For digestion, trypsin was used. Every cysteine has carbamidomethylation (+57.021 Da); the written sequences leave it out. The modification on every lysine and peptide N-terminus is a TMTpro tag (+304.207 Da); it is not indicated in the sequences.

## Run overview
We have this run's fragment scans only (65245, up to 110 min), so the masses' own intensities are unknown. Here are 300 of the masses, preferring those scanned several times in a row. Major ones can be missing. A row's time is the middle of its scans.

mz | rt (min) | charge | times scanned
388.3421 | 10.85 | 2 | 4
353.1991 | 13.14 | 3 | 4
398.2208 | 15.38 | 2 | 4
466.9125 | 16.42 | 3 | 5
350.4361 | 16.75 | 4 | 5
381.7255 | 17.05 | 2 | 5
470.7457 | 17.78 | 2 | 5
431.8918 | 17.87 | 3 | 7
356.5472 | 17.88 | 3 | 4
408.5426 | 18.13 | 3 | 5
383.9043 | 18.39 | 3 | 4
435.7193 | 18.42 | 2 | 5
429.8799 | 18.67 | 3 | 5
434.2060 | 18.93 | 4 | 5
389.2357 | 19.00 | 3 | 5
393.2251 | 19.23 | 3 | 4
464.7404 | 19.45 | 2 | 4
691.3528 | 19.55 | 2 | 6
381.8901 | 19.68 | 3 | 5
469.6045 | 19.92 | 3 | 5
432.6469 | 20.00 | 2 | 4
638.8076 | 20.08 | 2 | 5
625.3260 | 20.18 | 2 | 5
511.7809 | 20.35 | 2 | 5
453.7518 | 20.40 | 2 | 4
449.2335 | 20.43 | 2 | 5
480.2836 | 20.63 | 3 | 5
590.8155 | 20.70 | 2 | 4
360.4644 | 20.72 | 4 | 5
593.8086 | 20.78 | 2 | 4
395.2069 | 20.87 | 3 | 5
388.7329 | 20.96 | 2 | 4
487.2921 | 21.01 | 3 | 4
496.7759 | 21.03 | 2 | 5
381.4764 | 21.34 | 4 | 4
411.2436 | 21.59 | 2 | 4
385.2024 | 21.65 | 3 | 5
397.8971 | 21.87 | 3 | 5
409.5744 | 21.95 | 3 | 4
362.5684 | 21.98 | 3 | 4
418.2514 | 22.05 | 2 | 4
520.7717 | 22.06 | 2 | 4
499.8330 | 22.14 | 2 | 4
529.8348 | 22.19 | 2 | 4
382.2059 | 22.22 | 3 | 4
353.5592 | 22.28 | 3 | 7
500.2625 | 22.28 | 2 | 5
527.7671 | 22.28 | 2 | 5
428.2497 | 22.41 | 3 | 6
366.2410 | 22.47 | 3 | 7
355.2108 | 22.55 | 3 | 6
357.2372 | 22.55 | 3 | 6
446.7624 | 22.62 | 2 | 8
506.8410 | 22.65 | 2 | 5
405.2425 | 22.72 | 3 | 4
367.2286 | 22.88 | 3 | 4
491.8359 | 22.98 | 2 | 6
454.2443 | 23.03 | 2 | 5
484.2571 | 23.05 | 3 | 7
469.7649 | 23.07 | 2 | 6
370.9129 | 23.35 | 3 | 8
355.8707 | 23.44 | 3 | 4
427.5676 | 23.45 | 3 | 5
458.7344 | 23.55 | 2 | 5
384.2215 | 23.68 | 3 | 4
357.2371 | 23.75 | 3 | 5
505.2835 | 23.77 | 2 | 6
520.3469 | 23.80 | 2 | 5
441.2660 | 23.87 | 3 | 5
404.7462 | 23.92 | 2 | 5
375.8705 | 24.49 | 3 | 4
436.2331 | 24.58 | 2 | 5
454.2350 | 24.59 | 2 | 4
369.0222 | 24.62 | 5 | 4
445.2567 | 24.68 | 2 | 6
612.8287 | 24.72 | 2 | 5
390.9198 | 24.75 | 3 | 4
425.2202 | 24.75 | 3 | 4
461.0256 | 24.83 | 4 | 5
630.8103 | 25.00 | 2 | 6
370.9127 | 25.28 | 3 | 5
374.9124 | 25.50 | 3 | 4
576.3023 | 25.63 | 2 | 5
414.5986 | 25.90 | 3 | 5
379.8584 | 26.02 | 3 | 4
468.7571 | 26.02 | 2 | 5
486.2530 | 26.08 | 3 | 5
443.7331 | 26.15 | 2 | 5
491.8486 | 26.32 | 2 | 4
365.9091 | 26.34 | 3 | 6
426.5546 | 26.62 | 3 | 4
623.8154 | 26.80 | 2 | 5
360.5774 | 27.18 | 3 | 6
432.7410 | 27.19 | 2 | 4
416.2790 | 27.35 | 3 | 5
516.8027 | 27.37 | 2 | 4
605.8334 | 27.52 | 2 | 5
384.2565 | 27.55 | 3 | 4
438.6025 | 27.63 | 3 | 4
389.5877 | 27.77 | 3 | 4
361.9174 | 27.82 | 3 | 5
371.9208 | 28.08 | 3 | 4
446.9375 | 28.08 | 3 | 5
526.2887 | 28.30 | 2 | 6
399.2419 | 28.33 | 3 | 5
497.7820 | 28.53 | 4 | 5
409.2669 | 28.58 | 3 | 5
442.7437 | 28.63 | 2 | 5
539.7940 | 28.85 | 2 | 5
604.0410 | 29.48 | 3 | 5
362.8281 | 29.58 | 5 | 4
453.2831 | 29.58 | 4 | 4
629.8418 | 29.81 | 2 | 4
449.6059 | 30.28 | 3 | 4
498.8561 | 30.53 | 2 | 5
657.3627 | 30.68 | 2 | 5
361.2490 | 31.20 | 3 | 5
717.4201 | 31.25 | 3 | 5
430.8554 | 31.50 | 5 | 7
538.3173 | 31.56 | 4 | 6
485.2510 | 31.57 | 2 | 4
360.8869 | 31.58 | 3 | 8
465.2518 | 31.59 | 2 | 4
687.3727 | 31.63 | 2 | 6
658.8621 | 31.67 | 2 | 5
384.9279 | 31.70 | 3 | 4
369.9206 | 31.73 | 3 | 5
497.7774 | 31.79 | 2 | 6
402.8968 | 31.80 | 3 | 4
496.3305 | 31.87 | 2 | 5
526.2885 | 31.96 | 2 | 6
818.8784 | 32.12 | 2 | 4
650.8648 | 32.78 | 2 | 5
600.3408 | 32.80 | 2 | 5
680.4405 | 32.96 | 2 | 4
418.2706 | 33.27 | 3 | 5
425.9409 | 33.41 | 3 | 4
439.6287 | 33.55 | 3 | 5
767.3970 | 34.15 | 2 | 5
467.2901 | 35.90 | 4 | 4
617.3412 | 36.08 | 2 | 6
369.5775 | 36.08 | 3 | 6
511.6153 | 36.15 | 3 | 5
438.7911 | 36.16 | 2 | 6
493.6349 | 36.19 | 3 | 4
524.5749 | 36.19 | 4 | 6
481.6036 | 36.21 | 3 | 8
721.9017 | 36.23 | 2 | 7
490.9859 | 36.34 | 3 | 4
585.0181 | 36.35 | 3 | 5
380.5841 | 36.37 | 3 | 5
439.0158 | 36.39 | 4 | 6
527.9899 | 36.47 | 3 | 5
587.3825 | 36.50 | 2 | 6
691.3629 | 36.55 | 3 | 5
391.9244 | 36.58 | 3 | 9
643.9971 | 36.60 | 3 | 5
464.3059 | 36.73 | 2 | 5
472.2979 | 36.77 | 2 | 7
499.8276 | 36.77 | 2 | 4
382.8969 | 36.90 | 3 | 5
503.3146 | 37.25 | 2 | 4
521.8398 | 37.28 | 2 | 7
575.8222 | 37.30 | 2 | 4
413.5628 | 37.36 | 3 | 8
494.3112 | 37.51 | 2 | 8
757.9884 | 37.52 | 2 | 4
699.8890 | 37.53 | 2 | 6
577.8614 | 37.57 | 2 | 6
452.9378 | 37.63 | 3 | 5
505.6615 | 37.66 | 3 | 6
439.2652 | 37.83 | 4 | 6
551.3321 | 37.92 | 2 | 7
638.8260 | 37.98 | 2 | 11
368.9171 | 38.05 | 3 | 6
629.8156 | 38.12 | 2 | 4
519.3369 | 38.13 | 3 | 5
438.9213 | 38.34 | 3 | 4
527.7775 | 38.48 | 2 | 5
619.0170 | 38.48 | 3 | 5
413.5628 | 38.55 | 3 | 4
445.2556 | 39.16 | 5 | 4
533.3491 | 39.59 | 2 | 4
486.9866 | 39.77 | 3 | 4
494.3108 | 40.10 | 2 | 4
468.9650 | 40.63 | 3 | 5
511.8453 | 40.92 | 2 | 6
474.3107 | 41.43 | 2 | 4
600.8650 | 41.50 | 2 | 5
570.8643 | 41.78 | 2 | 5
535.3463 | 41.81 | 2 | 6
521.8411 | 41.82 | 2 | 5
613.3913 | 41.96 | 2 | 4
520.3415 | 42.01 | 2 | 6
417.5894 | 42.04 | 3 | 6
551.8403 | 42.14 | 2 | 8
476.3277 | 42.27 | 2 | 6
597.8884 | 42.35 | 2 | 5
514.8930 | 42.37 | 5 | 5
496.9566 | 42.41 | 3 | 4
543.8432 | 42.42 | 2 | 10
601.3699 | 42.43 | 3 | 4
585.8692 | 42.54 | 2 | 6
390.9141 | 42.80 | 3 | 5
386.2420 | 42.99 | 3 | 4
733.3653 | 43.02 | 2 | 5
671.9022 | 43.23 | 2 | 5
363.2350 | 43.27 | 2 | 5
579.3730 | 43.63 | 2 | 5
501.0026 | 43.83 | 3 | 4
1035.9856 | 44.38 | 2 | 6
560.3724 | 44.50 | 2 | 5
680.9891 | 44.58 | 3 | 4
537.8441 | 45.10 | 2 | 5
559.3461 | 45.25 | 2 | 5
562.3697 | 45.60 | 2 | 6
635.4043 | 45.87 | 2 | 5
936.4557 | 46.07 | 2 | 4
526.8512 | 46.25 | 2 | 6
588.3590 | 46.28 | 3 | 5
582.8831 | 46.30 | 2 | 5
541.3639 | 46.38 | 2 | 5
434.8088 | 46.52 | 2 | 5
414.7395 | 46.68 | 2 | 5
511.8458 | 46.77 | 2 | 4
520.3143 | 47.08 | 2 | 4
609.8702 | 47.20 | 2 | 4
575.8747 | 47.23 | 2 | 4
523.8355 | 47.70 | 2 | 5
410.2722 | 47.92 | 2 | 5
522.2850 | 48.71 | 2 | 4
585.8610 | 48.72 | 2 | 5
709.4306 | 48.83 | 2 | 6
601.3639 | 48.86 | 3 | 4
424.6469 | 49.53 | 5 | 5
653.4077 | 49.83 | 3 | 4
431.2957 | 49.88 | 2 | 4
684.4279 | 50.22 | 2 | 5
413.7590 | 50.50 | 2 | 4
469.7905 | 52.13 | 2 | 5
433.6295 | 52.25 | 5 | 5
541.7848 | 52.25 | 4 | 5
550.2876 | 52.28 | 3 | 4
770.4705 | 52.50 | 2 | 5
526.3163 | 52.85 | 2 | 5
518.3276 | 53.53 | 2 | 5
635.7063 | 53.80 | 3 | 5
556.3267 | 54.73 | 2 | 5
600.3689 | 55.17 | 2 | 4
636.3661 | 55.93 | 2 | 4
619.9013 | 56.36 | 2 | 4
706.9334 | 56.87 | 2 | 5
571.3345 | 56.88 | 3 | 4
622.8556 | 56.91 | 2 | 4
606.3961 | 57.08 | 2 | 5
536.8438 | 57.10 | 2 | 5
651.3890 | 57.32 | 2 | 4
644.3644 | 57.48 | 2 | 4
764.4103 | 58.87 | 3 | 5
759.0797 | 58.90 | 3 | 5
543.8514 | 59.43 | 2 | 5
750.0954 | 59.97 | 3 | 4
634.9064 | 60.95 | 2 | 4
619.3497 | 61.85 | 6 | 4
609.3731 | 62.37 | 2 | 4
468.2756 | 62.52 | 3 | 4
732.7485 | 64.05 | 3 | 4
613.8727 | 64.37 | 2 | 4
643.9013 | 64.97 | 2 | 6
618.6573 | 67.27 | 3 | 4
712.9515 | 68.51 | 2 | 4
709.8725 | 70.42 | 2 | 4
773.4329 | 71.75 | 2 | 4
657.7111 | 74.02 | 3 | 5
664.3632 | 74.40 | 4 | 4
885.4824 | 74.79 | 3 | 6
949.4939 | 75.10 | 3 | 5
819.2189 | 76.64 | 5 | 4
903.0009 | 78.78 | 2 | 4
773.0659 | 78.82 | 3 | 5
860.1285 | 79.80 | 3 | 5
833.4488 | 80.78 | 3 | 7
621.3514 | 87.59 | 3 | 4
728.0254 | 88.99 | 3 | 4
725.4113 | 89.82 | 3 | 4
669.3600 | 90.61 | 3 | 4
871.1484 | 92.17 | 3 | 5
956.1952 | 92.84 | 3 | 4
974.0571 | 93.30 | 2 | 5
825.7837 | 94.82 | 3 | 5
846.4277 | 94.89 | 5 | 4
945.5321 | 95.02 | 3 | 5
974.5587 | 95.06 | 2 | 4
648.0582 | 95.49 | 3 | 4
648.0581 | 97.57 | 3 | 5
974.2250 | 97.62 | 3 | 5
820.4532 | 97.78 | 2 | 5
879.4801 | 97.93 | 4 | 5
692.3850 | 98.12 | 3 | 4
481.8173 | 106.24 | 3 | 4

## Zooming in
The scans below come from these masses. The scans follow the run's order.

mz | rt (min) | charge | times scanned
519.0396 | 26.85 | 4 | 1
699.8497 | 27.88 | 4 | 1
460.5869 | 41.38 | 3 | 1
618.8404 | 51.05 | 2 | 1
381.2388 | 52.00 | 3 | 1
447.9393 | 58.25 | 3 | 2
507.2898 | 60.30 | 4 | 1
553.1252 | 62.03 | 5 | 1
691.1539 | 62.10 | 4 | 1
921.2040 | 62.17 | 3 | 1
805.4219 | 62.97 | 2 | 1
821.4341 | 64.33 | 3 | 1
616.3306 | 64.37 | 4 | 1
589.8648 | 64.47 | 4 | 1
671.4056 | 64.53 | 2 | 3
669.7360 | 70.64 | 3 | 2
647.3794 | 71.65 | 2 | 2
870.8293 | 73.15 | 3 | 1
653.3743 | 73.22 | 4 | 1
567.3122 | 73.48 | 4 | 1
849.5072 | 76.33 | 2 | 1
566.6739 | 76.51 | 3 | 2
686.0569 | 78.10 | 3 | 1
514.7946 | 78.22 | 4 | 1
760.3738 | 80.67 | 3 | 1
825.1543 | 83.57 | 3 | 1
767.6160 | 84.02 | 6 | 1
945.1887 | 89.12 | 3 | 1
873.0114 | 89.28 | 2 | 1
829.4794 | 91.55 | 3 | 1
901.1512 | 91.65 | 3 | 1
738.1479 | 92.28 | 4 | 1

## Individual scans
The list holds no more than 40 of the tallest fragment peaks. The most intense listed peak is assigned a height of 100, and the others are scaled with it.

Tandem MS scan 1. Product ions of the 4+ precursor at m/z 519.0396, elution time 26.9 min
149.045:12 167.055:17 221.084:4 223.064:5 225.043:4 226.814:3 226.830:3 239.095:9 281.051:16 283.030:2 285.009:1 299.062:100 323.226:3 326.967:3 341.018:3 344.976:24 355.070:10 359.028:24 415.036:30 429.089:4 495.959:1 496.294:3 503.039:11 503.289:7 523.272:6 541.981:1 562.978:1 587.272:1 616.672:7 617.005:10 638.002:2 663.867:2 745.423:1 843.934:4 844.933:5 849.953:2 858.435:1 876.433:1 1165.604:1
Ranking: no confident match

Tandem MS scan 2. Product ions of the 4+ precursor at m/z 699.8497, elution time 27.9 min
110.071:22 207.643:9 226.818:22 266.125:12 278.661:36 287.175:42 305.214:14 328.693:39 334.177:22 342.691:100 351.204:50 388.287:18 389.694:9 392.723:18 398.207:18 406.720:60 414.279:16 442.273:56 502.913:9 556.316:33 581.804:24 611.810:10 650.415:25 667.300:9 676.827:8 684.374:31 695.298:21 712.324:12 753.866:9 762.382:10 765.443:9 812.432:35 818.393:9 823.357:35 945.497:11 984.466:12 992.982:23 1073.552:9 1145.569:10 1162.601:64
Ranking:
1. HNQQPTETEHQPGNEDKQA - fairly confident, 90%
Peak labels: 110.071 (immonium H); 266.125 (HQ internal); 278.661 (b2²⁺); 305.214 (cleaved tag); 334.177 (b3-NH3²⁺); 342.691 (b3²⁺); 398.207 (b4-NH3²⁺); 406.720 (b4²⁺); 414.279 (a1); 442.273 (b1); 502.913 (b10³⁺); 556.316 (b2); 581.804 (y8²⁺); 611.810 (b8-H2O²⁺); 650.415 (y3); 676.827 (b9-NH3²⁺); 684.374 (b3); 695.298 (PTETEH internal); 753.866 (b10²⁺); 765.443 (y4); 812.432 (b4); 945.497 (PGNEDK internal); 984.466 (y15-NH3²⁺); 992.982 (y15²⁺); 1145.569 (y8-NH3); 1162.601 (y8)

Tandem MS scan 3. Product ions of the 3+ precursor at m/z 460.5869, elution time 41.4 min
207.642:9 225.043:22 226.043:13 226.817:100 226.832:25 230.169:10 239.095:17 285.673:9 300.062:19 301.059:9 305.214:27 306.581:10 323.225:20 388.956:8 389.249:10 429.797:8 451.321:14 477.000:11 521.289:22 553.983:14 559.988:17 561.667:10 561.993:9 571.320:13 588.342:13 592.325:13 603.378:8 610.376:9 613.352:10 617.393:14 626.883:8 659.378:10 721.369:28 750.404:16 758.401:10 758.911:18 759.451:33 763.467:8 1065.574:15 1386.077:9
Ranking:
1. TDAEAQALTR - confident, 99%
Peak labels: 285.673 (y5-H2O²⁺); 305.214 (cleaved tag); 389.249 (y3); 521.289 (b2); 571.320 (y5-NH3); 588.342 (y5); 592.325 (b3); 659.378 (y6); 721.369 (b4)

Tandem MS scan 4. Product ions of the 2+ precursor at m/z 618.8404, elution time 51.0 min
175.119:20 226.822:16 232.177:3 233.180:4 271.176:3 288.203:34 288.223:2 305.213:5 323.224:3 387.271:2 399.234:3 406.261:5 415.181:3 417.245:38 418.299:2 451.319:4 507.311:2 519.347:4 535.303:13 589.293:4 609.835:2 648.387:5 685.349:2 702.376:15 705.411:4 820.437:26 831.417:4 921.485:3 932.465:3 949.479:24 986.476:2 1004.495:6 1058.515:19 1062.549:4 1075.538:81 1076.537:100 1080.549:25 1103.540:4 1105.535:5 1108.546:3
Ranking:
1. TELGDELR - confident, 99%
Peak labels: 175.119 (y1); 271.176 (y2-NH3); 288.203 (y2); 305.213 (cleaved tag); 399.234 (y3-H2O); 406.261 (b1); 415.181 (ELGD internal); 417.245 (y3); 507.311 (a2); 535.303 (b2); 589.293 (y5); 609.835 (precursor-H2O²⁺); 648.387 (b3); 685.349 (y6-NH3); 702.376 (y6); 705.411 (b4); 820.437 (b5); 831.417 (y7); 921.485 (a6); 949.479 (b6)

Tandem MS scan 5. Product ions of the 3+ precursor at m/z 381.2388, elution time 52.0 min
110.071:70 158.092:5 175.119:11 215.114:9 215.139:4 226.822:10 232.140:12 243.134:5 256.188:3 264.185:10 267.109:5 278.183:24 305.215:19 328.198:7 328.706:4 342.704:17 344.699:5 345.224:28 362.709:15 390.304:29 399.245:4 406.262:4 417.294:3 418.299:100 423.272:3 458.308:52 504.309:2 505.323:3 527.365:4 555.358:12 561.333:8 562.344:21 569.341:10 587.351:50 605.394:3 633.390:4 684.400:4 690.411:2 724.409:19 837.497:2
Ranking:
1. IHELIGR - confident, 99%
Peak labels: 110.071 (immonium H); 158.092 (y1-NH3); 175.119 (y1); 215.114 (y2-NH3); 215.139 (EL-CO internal); 232.140 (y2); 243.134 (EL internal); 267.109 (HE internal); 278.183 (b2²⁺); 305.215 (cleaved tag); 328.198 (y3-NH3); 342.704 (b3²⁺); 345.224 (y3); 362.709 (y6²⁺); 390.304 (a1); 399.245 (b4²⁺); 418.299 (b1); 458.308 (y4); 527.365 (a2); 555.358 (b2); 569.341 (y5-H2O); 587.351 (y5); 684.400 (b3); 724.409 (y6)

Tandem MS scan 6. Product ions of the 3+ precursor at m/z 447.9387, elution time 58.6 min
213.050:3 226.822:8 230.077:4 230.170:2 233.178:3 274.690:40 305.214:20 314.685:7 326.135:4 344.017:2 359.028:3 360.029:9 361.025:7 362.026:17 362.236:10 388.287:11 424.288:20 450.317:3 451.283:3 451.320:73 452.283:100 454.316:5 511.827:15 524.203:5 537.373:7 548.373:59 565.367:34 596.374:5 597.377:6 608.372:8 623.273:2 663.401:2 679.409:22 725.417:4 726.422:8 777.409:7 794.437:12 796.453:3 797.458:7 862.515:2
Ranking:
1. LGFGDPK - leaning, 75%
2. something unlisted - doubtful, 25%
Peak labels: 274.690 (y2²⁺); 305.214 (cleaved tag); 451.320 (y1); 548.373 (y2); 663.401 (y3); 679.409 (b4); 794.437 (b5)

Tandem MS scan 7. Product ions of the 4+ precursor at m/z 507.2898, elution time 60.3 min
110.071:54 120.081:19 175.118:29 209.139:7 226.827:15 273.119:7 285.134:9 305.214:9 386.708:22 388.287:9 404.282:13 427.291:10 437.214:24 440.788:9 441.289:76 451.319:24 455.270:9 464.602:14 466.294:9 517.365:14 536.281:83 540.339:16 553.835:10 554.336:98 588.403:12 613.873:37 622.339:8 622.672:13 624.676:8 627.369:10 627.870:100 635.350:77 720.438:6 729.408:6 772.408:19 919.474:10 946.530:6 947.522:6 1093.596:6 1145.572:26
Ranking:
1. SGKPEFHVVFDR - confident, 99%
Peak labels: 110.071 (immonium H); 120.081 (immonium F); 175.118 (y1); 273.119 (y2-NH3); 285.134 (FH internal); 305.214 (cleaved tag); 386.708 (y6²⁺); 437.214 (y3); 441.289 (b3²⁺); 464.602 (b7³⁺); 536.281 (y4); 554.336 (b5²⁺); 627.870 (b6²⁺); 635.350 (y5); 772.408 (y6); 919.474 (y7); 1145.572 (y9)

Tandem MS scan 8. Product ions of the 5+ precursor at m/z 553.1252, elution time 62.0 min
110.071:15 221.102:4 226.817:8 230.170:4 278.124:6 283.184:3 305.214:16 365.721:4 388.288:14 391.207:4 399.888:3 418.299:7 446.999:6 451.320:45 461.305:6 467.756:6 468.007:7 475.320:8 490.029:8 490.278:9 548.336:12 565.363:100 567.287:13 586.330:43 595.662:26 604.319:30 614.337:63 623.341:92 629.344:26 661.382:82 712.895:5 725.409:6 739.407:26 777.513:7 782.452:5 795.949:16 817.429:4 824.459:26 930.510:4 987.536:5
Ranking:
1. LGADPTRPDIHLGHTVVINK - leaning, 75%
2. LGADPTRPDIHIGHTVVLNK - doubtful, 20%
Mass alone cannot separate the I and L versions.
Peak labels (first sequence): 110.071 (immonium H); 283.184 (y2²⁺); 305.214 (cleaved tag); 418.299 (b1); 451.320 (y1); 475.320 (b2); 548.336 (y2-NH3); 565.363 (y2); 567.287 (PTRPD internal); 595.662 (b14³⁺); 614.337 (b9²⁺); 629.344 (b15³⁺); 661.382 (b4); 739.407 (b11²⁺); 777.513 (y4); 795.949 (b12²⁺); 824.459 (b13²⁺)

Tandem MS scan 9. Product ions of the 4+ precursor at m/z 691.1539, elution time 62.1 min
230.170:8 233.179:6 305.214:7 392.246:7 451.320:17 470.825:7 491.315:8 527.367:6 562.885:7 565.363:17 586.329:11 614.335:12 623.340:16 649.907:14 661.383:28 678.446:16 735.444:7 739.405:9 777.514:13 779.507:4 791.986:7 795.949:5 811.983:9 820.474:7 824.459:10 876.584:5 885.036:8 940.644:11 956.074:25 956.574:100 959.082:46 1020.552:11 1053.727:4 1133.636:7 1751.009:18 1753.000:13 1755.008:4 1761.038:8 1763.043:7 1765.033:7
Ranking:
1. LGADPTRPDIHLGHTVVINK - leaning, 75%
2. LGADPTRPDIHIGHTVVLNK - doubtful, 20%
Mass alone cannot separate the I and L versions.
Peak labels (first sequence): 305.214 (cleaved tag); 451.320 (y1); 565.363 (y2); 614.335 (b9²⁺); 661.383 (b4); 678.446 (y3); 739.405 (b11²⁺); 777.514 (y4); 795.949 (b12²⁺); 824.459 (b13²⁺); 876.584 (y5)
Likely also present: SVLSEEALGKK [z=3] - 491.315 (b2); 820.474 (b5); 940.644 (y3); 1020.552 (b7); 1053.727 (y4); 1133.636 (b8)

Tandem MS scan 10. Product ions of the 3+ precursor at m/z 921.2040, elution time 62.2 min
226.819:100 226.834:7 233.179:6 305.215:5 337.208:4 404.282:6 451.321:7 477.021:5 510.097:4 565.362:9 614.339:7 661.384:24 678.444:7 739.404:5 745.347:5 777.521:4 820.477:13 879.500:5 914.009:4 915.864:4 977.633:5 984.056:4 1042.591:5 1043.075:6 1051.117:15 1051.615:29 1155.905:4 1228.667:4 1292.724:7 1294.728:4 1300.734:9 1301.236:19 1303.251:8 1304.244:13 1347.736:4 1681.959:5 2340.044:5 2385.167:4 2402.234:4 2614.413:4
Ranking:
1. LGADPTRPDIHLGHTVVINK - leaning, 70%
2. LGADPTRPDIHIGHTVVLNK - doubtful, 20%
Mass alone cannot separate the I and L versions.
Peak labels (first sequence): 305.215 (cleaved tag); 451.321 (y1); 565.362 (y2); 614.339 (b9²⁺); 661.384 (b4); 678.444 (y3); 739.404 (b11²⁺); 777.521 (y4); 977.633 (y6); 984.056 (b16-H2O²⁺); 1042.591 (b17²⁺); 1051.117 (y16²⁺); 1051.615 (y16²⁺ 13C)

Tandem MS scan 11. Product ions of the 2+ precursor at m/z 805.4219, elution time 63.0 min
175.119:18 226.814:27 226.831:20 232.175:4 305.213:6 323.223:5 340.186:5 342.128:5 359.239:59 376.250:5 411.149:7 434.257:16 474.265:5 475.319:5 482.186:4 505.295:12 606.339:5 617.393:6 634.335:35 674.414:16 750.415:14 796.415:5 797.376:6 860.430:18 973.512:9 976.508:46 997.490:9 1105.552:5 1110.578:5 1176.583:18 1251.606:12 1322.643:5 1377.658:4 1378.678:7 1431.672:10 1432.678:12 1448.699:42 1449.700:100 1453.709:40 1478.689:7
Ranking:
1. EAEPEIYN[Deamidated]AIR - confident, 99%
Peak labels: 175.119 (y1); 305.213 (cleaved tag); 340.186 (PEI internal); 359.239 (y3); 434.257 (b1); 474.265 (y4); 505.295 (b2); 606.339 (a3); 634.335 (b3); 750.415 (y6); 796.415 (precursor-H2O²⁺); 860.430 (b5); 973.512 (b6); 976.508 (y8); 1105.552 (y9); 1176.583 (y10); 1251.606 (b8); 1322.643 (b9)

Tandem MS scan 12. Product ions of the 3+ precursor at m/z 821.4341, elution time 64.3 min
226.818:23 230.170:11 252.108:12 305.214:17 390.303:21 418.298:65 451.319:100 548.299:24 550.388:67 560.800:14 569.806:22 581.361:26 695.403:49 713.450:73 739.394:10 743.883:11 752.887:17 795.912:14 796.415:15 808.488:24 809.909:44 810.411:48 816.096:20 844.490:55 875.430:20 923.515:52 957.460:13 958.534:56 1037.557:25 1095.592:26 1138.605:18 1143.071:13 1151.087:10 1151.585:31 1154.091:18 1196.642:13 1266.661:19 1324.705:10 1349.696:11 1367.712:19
Ranking:
1. IYNLDNTQTHNMYVK - confident, 99%
Peak labels: 252.108 (HN internal); 305.214 (cleaved tag); 390.303 (a1); 418.298 (b1); 451.319 (y1); 548.299 (y6²⁺); 550.388 (y2); 581.361 (b2); 695.403 (b3); 713.450 (y3); 743.883 (b10-H2O²⁺); 752.887 (b10²⁺); 808.488 (b4); 809.909 (b11²⁺); 810.411 (b11²⁺ 13C); 844.490 (y4); 875.430 (b12²⁺); 923.515 (b5); 958.534 (y5); 1037.557 (b6); 1095.592 (y6); 1138.605 (b7); 1196.642 (y7); 1266.661 (b8); 1324.705 (y8); 1349.696 (b9-H2O); 1367.712 (b9)

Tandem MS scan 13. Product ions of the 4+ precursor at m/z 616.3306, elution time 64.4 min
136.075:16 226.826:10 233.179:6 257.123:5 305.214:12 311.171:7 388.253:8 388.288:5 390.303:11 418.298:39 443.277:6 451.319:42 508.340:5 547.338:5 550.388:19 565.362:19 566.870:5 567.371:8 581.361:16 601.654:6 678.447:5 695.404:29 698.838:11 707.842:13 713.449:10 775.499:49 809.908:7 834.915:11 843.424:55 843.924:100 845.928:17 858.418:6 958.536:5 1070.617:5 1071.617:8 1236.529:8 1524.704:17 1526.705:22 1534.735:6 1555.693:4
Same neutral mass as scan 12, in a different charge state and at about the same time. The peaks in common include scan 12's b1, b2, b3, b11²⁺, y1, y2, y3 and y5.
Ranking:
1. IYNLDNTQTHNMYVK - confident, 99%
Peak labels: 136.075 (immonium Y); 305.214 (cleaved tag); 390.303 (a1); 418.298 (b1); 451.319 (y1); 550.388 (y2); 581.361 (b2); 695.404 (b3); 713.449 (y3); 809.908 (b11²⁺); 958.536 (y5)

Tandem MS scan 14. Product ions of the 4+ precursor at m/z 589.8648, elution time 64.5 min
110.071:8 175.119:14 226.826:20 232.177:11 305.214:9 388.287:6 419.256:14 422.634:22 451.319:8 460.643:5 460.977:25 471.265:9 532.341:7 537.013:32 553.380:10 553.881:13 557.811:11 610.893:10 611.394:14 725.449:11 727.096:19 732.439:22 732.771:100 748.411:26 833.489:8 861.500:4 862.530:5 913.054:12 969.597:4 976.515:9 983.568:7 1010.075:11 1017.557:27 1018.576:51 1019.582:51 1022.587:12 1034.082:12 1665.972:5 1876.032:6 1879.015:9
Ranking:
1. NITDIDDKIIKR - confident, 99%
Peak labels: 175.119 (y1); 305.214 (cleaved tag); 419.256 (b1); 422.634 (y5³⁺); 460.977 (y6³⁺); 532.341 (b2); 537.013 (y8³⁺); 748.411 (b4); 861.500 (b5); 862.530 (y9²⁺); 913.054 (y10²⁺); 969.597 (y11²⁺)

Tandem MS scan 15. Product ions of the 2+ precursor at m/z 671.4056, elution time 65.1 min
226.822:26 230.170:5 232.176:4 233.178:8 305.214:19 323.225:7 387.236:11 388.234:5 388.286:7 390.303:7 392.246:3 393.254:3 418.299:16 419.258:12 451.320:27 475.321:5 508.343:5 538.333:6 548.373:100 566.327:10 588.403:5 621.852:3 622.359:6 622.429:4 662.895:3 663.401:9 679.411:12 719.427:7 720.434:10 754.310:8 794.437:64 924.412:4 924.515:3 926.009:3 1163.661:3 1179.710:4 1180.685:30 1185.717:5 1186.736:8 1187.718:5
Ranking:
1. LGFGDPK - confident, 99%
Peak labels: 305.214 (cleaved tag); 390.303 (a1); 418.299 (b1); 451.320 (y1); 475.321 (b2); 548.373 (y2); 662.895 (precursor-NH3²⁺); 663.401 (y3); 679.411 (b4); 794.437 (b5); 924.515 (y6)

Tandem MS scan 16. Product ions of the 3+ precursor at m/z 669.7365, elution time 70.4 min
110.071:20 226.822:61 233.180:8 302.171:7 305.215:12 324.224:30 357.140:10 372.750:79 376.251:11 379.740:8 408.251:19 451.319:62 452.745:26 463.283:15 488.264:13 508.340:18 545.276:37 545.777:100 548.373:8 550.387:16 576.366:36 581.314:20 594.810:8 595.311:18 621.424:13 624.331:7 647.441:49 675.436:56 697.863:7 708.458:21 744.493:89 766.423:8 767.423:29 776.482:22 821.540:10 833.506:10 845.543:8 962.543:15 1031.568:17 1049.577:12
Ranking:
1. ASIVTGESLTPPVK - confident, 99%
Peak labels: 302.171 (SLT internal); 305.215 (cleaved tag); 324.224 (y3²⁺); 372.750 (y4²⁺); 376.251 (b1); 451.319 (y1); 463.283 (b2); 548.373 (a3); 550.387 (y2); 576.366 (b3); 647.441 (y3); 675.436 (b4); 744.493 (y4); 776.482 (b5); 833.506 (b6); 845.543 (y5); 962.543 (b7); 1031.568 (b8-H2O); 1049.577 (b8)
Likely also present: LGYEHADVLSLGK [z=3] - 508.340 (y2); 621.424 (y3); 708.458 (y4); 767.423 (b4); 821.540 (y5)

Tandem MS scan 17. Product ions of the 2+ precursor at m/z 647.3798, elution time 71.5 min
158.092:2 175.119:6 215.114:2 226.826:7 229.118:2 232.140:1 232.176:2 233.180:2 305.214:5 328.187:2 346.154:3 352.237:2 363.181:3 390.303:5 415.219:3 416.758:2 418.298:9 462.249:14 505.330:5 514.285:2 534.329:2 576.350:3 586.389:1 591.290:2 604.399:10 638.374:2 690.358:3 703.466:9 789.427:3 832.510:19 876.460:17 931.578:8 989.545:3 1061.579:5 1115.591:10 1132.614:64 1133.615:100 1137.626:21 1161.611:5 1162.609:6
Ranking:
1. ISVVEVMGR - confident, 99%
Peak labels: 158.092 (y1-NH3); 175.119 (y1); 215.114 (y2-NH3); 232.140 (y2); 305.214 (cleaved tag); 328.187 (VVE internal); 346.154 (y3-NH3); 363.181 (y3); 390.303 (a1); 415.219 (SVVE internal); 418.298 (b1); 462.249 (y4); 505.330 (b2); 586.389 (b3-H2O); 591.290 (y5); 604.399 (b3); 638.374 (precursor-H2O²⁺); 690.358 (y6); 703.466 (b4); 789.427 (y7); 832.510 (b5); 876.460 (y8); 931.578 (b6)

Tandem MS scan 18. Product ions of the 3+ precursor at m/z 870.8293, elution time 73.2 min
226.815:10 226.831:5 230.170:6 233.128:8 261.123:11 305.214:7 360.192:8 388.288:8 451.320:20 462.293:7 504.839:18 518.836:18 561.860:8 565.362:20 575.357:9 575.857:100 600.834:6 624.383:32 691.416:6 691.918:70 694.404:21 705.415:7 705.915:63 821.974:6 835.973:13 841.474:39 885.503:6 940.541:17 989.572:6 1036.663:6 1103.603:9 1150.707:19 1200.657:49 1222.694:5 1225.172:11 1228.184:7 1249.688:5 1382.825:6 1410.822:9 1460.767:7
Ranking:
1. EKGINPYPYVFENK - confident, 99%
Peak labels: 233.128 (PY-CO internal); 261.123 (PY internal); 305.214 (cleaved tag); 360.192 (PYV internal); 451.320 (y1); 462.293 (b3²⁺); 518.836 (b4²⁺); 565.362 (y2); 575.857 (b5²⁺); 600.834 (y7²⁺); 624.383 (b6²⁺); 694.404 (y3); 705.915 (b7²⁺); 835.973 (b9²⁺); 841.474 (y4); 885.503 (b10²⁺); 940.541 (y5); 1036.663 (b4); 1103.603 (y6); 1150.707 (b5); 1200.657 (y7); 1382.825 (a7); 1410.822 (b7); 1460.767 (y9)

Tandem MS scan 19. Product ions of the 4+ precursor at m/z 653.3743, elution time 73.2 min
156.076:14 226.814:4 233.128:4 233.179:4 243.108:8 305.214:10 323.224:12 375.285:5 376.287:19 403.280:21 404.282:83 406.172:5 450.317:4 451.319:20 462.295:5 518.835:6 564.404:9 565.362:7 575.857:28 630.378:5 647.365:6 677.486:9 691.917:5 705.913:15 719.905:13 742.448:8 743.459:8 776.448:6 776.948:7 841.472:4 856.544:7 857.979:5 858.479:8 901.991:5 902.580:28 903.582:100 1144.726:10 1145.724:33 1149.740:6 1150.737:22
Same neutral mass as scan 18, at another charge and at about the same time. Shared peaks include that scan's b3²⁺, b4²⁺, b5²⁺, b7²⁺, y1, y2 and y4.
Ranking:
1. EKGINPYPYVFENK - fairly confident, 90%
Peak labels: 305.214 (cleaved tag); 451.319 (y1); 462.295 (b3²⁺); 518.835 (b4²⁺); 565.362 (y2); 575.857 (b5²⁺); 705.913 (b7²⁺); 841.472 (y4)

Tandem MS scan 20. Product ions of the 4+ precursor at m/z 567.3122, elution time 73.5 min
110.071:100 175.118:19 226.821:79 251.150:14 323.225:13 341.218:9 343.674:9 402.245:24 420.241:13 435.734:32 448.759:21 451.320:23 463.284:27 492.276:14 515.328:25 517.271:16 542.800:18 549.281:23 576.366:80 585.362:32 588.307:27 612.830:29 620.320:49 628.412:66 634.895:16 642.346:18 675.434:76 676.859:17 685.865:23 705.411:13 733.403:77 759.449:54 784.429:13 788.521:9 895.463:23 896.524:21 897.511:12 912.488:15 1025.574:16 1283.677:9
Ranking:
1. DEALHLTGTQHMLNLLR - confident, 99%
Peak labels: 110.071 (immonium H); 175.118 (y1); 251.150 (LH internal); 341.218 (LNL internal); 420.241 (b1); 435.734 (b5²⁺); 448.759 (y7²⁺); 492.276 (b6²⁺); 515.328 (y4); 542.800 (b7²⁺); 549.281 (b2); 612.830 (b9-H2O²⁺); 620.320 (b3); 628.412 (y5); 642.346 (y11²⁺); 676.859 (b10-H2O²⁺); 685.865 (b10²⁺); 705.411 (a4); 733.403 (b4); 759.449 (y6); 1283.677 (y11)

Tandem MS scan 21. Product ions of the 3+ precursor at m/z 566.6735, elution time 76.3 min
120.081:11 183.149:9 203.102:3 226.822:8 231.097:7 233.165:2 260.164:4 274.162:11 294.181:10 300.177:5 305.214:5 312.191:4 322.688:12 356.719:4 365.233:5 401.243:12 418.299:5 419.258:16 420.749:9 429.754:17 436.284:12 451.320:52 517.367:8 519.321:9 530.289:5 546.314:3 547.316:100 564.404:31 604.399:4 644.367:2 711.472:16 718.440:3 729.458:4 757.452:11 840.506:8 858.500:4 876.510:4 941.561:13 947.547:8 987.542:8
Ranking:
1. NQPITEFLK - confident, 99%
Peak labels: 120.081 (immonium F); 203.102 (TE-CO internal); 231.097 (TE internal); 294.181 (PIT-H2O internal); 305.214 (cleaved tag); 312.191 (PIT internal); 419.258 (b1); 451.320 (y1); 519.321 (a2); 530.289 (b2-NH3); 547.316 (b2); 564.404 (y2); 644.367 (b3); 711.472 (y3); 729.458 (a4); 757.452 (b4); 858.500 (b5); 941.561 (y5); 987.542 (b6)

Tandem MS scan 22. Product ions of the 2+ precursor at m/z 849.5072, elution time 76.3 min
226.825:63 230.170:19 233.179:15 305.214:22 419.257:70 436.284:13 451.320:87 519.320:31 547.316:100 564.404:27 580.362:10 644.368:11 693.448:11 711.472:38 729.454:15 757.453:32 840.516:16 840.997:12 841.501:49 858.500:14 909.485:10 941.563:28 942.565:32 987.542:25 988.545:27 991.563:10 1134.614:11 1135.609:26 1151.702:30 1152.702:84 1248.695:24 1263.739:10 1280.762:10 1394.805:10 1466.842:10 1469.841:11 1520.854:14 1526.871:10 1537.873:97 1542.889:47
Same neutral mass as scan 21, in a different charge state and at about the same time. The peaks in common include scan 21's b3, b4, b5, b6, y1, y2, y3 and y5.
Ranking:
1. NQPITEFLK - confident, 99%
Peak labels: 305.214 (cleaved tag); 419.257 (b1); 451.320 (y1); 519.320 (a2); 547.316 (b2); 564.404 (y2); 644.368 (b3); 711.472 (y3); 729.454 (a4); 757.453 (b4); 840.516 (y4); 840.997 (precursor-NH3²⁺); 858.500 (b5); 941.563 (y5); 942.565 (y5 13C); 987.542 (b6); 988.545 (b6 13C); 1134.614 (b7); 1151.702 (y7)

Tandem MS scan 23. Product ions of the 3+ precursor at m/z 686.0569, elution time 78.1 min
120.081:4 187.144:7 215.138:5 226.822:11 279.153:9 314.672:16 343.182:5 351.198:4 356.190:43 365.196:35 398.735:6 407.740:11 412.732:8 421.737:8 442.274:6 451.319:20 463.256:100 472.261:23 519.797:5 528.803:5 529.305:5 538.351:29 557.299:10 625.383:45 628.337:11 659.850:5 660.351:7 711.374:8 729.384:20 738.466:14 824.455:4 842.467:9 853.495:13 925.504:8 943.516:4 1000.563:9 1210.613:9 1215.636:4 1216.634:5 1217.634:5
Ranking:
1. HDATITLFDLSSK - confident, 99%
Peak labels: 120.081 (immonium F); 187.144 (TI-CO internal); 215.138 (TI internal); 279.153 (b2²⁺); 314.672 (b3²⁺); 356.190 (b4-H2O²⁺); 365.196 (b4²⁺); 412.732 (b5-H2O²⁺); 421.737 (b5²⁺); 442.274 (b1); 451.319 (y1); 463.256 (b6-H2O²⁺); 472.261 (b6²⁺); 519.797 (b7-H2O²⁺); 528.803 (b7²⁺); 529.305 (a2); 538.351 (y2); 557.299 (b2); 625.383 (y3); 628.337 (b3); 659.850 (b9²⁺); 660.351 (b9²⁺ 13C); 711.374 (b4-H2O); 729.384 (b4); 738.466 (y4); 824.455 (b5-H2O); 842.467 (b5); 853.495 (y5); 925.504 (b6-H2O); 943.516 (b6); 1000.563 (y6)

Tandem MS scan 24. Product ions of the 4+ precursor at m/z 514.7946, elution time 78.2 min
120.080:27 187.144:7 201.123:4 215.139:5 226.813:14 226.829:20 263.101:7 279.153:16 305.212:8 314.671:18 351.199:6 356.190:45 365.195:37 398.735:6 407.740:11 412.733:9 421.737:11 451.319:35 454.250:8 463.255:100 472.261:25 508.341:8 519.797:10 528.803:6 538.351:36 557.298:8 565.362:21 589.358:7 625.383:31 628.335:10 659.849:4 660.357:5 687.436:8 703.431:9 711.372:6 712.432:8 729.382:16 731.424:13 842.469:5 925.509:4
Same neutral mass as scan 23, in a different charge state and at about the same time. Recurring here: scan 23's b5, b5²⁺, b6²⁺, b7²⁺, b9²⁺, y1, y2 and y3.
Ranking:
1. HDATITLFDLSSK - confident, 99%
Peak labels: 120.080 (immonium F); 187.144 (TI-CO internal); 201.123 (LS internal); 215.139 (TI internal); 263.101 (FD internal); 279.153 (b2²⁺); 305.212 (cleaved tag); 314.671 (b3²⁺); 356.190 (b4-H2O²⁺); 365.195 (b4²⁺); 412.733 (b5-H2O²⁺); 421.737 (b5²⁺); 451.319 (y1); 463.255 (b6-H2O²⁺); 472.261 (b6²⁺); 519.797 (b7-H2O²⁺); 528.803 (b7²⁺); 538.351 (y2); 557.298 (b2); 625.383 (y3); 628.335 (b3); 659.849 (b9²⁺); 660.357 (b9²⁺ 13C); 711.372 (b4-H2O); 729.382 (b4); 842.469 (b5); 925.509 (b6-H2O)

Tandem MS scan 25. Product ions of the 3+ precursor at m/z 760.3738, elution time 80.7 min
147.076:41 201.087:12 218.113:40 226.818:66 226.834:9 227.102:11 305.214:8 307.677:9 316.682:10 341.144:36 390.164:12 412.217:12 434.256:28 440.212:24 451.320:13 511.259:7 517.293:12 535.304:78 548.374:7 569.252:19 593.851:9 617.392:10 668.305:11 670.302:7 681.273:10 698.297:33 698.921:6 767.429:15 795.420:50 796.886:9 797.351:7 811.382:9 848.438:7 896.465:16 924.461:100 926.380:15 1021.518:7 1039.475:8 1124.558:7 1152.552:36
Ranking:
1. ETPYEPMPENVEEIVAQ - confident, 99%
Peak labels: 147.076 (y1); 201.087 (y2-NH3); 218.113 (y2); 227.102 (EP internal); 305.214 (cleaved tag); 341.144 (PEN internal); 390.164 (PYE internal); 434.256 (b1); 440.212 (PENV internal); 517.293 (b2-H2O); 535.304 (b2); 569.252 (PENVE internal); 668.305 (PMPENV internal); 698.297 (PENVEE internal); 767.429 (a4); 795.420 (b4); 896.465 (a5); 924.461 (b5); 1021.518 (b6); 1124.558 (a7); 1152.552 (b7)

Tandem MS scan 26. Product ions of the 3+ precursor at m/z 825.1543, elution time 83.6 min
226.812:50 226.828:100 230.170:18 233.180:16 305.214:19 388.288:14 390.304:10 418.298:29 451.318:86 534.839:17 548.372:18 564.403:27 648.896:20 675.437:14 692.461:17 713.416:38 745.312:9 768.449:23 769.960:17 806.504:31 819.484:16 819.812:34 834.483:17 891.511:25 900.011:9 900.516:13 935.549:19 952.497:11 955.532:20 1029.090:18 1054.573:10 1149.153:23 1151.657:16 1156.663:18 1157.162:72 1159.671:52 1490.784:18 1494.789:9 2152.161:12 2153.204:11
Ranking:
1. LSMKVEELENQLK - confident, 99%
Peak labels: 305.214 (cleaved tag); 390.304 (a1); 418.298 (b1); 451.318 (y1); 534.839 (b4²⁺); 564.403 (y2); 648.896 (b6²⁺); 675.437 (y3-NH3); 692.461 (y3); 713.416 (b7²⁺); 769.960 (b8²⁺); 806.504 (y4); 819.484 (precursor-NH3³⁺); 819.812 (precursor-NH3³⁺ 13C); 834.483 (b9²⁺); 891.511 (b10²⁺); 935.549 (y5); 955.532 (b11²⁺); 1159.671 (y7-H2O)

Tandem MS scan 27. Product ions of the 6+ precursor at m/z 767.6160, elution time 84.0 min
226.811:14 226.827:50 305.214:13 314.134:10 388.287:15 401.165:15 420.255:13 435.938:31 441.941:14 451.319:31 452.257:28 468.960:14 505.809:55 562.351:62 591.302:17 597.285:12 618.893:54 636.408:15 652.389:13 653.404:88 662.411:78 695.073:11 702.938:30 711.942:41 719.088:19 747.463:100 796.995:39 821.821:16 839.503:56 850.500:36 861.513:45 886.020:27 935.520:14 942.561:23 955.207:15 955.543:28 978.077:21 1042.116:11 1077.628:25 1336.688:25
Ranking:
1. GKTDLITVAVEPTDSPVIAQALAGEELKPGPHK as its M+2 isotope - fairly confident, 90%
Peak labels: 305.214 (cleaved tag); 314.134 (PTD internal); 401.165 (PTDS internal); 420.255 (y5²⁺); 451.319 (y1); 505.809 (b4²⁺); 562.351 (b5²⁺); 597.285 (PTDSPV internal); 618.893 (b6²⁺); 636.408 (y6²⁺); 652.389 (y13³⁺); 695.073 (y14³⁺); 821.821 (y18³⁺); 839.503 (y5); 850.500 (y10²⁺); 886.020 (y11²⁺); 942.561 (y12²⁺); 955.207 (y22³⁺); 955.543 (y22³⁺ 13C); 978.077 (y13²⁺); 1042.116 (y14²⁺); 1077.628 (y15²⁺)

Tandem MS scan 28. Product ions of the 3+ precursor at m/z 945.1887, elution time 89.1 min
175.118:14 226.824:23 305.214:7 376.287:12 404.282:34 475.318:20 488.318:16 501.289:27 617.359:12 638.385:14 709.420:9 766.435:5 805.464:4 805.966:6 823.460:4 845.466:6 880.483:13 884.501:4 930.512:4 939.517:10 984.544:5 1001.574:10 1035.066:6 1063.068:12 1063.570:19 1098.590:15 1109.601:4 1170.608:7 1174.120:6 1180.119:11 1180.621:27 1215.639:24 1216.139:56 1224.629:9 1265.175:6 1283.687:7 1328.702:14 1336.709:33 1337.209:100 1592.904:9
Ranking:
1. VAYAGGGWGTPVLLADRVEELSLR - confident, 99%
Peak labels: 175.118 (y1); 305.214 (cleaved tag); 376.287 (a1); 404.282 (b1); 475.318 (b2); 488.318 (y4); 501.289 (y8²⁺); 617.359 (y5); 638.385 (b3); 709.420 (b4); 766.435 (b5); 805.464 (y14²⁺); 805.966 (y14²⁺ 13C); 823.460 (b6); 845.466 (y7); 880.483 (b7); 884.501 (y16²⁺); 939.517 (precursor-NH3³⁺); 984.544 (y8-NH3); 1001.574 (y8); 1063.068 (y20²⁺); 1063.570 (y20²⁺ 13C); 1098.590 (y21²⁺); 1170.608 (y10-NH3); 1180.119 (y22²⁺); 1180.621 (y22²⁺ 13C); 1215.639 (y23²⁺); 1216.139 (y23²⁺ 13C); 1224.629 (b10); 1265.175 (b22-NH3²⁺); 1283.687 (y11-NH3); 1592.904 (y14-NH3)

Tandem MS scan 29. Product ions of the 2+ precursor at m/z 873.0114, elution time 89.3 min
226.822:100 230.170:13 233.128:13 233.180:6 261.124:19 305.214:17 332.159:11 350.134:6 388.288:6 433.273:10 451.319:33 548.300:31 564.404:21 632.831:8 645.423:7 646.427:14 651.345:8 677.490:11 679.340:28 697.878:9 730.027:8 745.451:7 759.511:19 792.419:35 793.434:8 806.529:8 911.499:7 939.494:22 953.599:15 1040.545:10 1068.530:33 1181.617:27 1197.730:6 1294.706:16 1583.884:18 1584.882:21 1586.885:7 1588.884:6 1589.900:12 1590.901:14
Ranking:
1. QDMIFEILK - confident, 99%
Peak labels: 305.214 (cleaved tag); 433.273 (b1); 451.319 (y1); 548.300 (b2); 564.404 (y2); 651.345 (a3); 677.490 (y3); 679.340 (b3); 792.419 (b4); 806.529 (y4); 911.499 (a5); 939.494 (b5); 953.599 (y5); 1040.545 (a6); 1068.530 (b6); 1181.617 (b7); 1197.730 (y7); 1294.706 (b8)

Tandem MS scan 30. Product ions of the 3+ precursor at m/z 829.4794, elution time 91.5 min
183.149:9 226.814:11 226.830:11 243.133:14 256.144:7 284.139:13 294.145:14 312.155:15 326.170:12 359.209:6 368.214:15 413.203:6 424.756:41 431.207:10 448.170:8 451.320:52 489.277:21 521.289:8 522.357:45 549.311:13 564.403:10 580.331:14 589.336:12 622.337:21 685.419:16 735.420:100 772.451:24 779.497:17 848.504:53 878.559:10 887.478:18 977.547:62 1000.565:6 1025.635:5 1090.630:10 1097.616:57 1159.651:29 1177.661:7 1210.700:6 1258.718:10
Ranking:
1. TDTLLEISVLPLDSYAK - confident, 99%
Peak labels: 243.133 (LE internal); 326.170 (PLD internal); 413.203 (PLDS internal); 451.320 (y1); 521.289 (b2); 522.357 (y2); 549.311 (y7²⁺); 622.337 (b3); 685.419 (y3); 735.420 (b4); 772.451 (y4); 848.504 (b5); 887.478 (y5); 977.547 (b6); 1000.565 (y6); 1090.630 (b7); 1097.616 (y7); 1159.651 (b8-H2O); 1177.661 (b8); 1210.700 (y8); 1258.718 (b9-H2O)

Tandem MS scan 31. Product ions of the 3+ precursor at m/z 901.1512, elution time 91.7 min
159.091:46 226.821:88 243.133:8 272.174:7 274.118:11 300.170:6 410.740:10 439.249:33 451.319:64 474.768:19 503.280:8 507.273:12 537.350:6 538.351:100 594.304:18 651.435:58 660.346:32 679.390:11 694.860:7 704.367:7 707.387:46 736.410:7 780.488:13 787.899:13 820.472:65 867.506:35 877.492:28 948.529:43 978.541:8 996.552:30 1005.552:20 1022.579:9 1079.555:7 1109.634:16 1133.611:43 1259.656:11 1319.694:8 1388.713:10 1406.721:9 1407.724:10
Ranking:
1. SDSLLGAGQWSWLESELSK - confident, 99%
Peak labels: 159.091 (immonium W); 243.133 (LE internal); 272.174 (WL-CO internal); 274.118 (WS internal); 300.170 (WL internal); 451.319 (y1); 507.273 (b2); 538.351 (y2); 594.304 (b3); 651.435 (y3); 679.390 (a4); 707.387 (b4); 820.472 (b5); 867.506 (y5); 877.492 (b6); 948.529 (b7); 978.541 (y6-H2O); 996.552 (y6); 1005.552 (b8); 1109.634 (y7); 1133.611 (b9); 1319.694 (b10); 1388.713 (b11-H2O); 1406.721 (b11); 1407.724 (b11 13C)

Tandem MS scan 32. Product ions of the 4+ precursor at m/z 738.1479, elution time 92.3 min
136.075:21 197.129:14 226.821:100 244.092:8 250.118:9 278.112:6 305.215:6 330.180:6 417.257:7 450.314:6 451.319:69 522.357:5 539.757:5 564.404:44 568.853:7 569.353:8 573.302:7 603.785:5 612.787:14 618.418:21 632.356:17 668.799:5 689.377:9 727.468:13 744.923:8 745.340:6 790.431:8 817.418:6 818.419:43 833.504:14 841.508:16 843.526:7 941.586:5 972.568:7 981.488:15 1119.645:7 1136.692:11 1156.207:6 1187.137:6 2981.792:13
Ranking:
1. PTEGEYNEEFSLLPVVNYLK - fairly confident, 90%
Peak labels: 136.075 (immonium Y); 197.129 (PV internal); 244.092 (NE internal); 250.118 (YN-CO internal); 278.112 (YN internal); 305.215 (cleaved tag); 451.319 (y1); 564.404 (y2); 568.853 (y7²⁺); 569.353 (y7²⁺ 13C); 573.302 (PVVNY internal); 632.356 (b3); 689.377 (b4); 727.468 (y3); 790.431 (a5); 818.419 (b5); 841.508 (y4); 981.488 (b6); 1136.692 (y7)

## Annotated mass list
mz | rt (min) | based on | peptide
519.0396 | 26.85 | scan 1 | unlabelled
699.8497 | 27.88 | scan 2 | HNQQPTETEHQPGNEDKQA
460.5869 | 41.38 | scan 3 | TDAEAQALTR
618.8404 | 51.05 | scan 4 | TELGDELR
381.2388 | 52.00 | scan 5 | IHELIGR
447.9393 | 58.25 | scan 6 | LGFGDPK (uncertain)
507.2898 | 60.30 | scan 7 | SGKPEFHVVFDR
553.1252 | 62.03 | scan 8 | LGADPTRPDIHLGHTVVINK (I or L uncertain)
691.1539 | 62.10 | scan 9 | LGADPTRPDIHLGHTVVINK (I or L uncertain)
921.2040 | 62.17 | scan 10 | LGADPTRPDIHLGHTVVINK (I or L uncertain)
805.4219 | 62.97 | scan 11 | EAEPEIYN[Deamidated]AIR
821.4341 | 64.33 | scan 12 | IYNLDNTQTHNMYVK
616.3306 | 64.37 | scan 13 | IYNLDNTQTHNMYVK
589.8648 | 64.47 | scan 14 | NITDIDDKIIKR
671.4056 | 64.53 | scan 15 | LGFGDPK
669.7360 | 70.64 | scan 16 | ASIVTGESLTPPVK
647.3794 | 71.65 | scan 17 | ISVVEVMGR
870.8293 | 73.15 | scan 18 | EKGINPYPYVFENK
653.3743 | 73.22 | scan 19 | EKGINPYPYVFENK
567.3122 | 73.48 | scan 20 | DEALHLTGTQHMLNLLR
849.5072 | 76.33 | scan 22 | NQPITEFLK
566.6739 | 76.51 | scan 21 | NQPITEFLK
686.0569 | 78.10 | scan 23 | HDATITLFDLSSK
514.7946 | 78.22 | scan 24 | HDATITLFDLSSK
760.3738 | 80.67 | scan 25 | ETPYEPMPENVEEIVAQ
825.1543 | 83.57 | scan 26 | LSMKVEELENQLK
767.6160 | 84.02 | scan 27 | GKTDLITVAVEPTDSPVIAQALAGEELKPGPHK as its M+2 isotope
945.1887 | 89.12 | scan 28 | VAYAGGGWGTPVLLADRVEELSLR
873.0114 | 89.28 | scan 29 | QDMIFEILK
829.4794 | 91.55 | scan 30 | TDTLLEISVLPLDSYAK
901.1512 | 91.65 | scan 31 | SDSLLGAGQWSWLESELSK
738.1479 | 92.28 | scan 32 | PTEGEYNEEFSLLPVVNYLK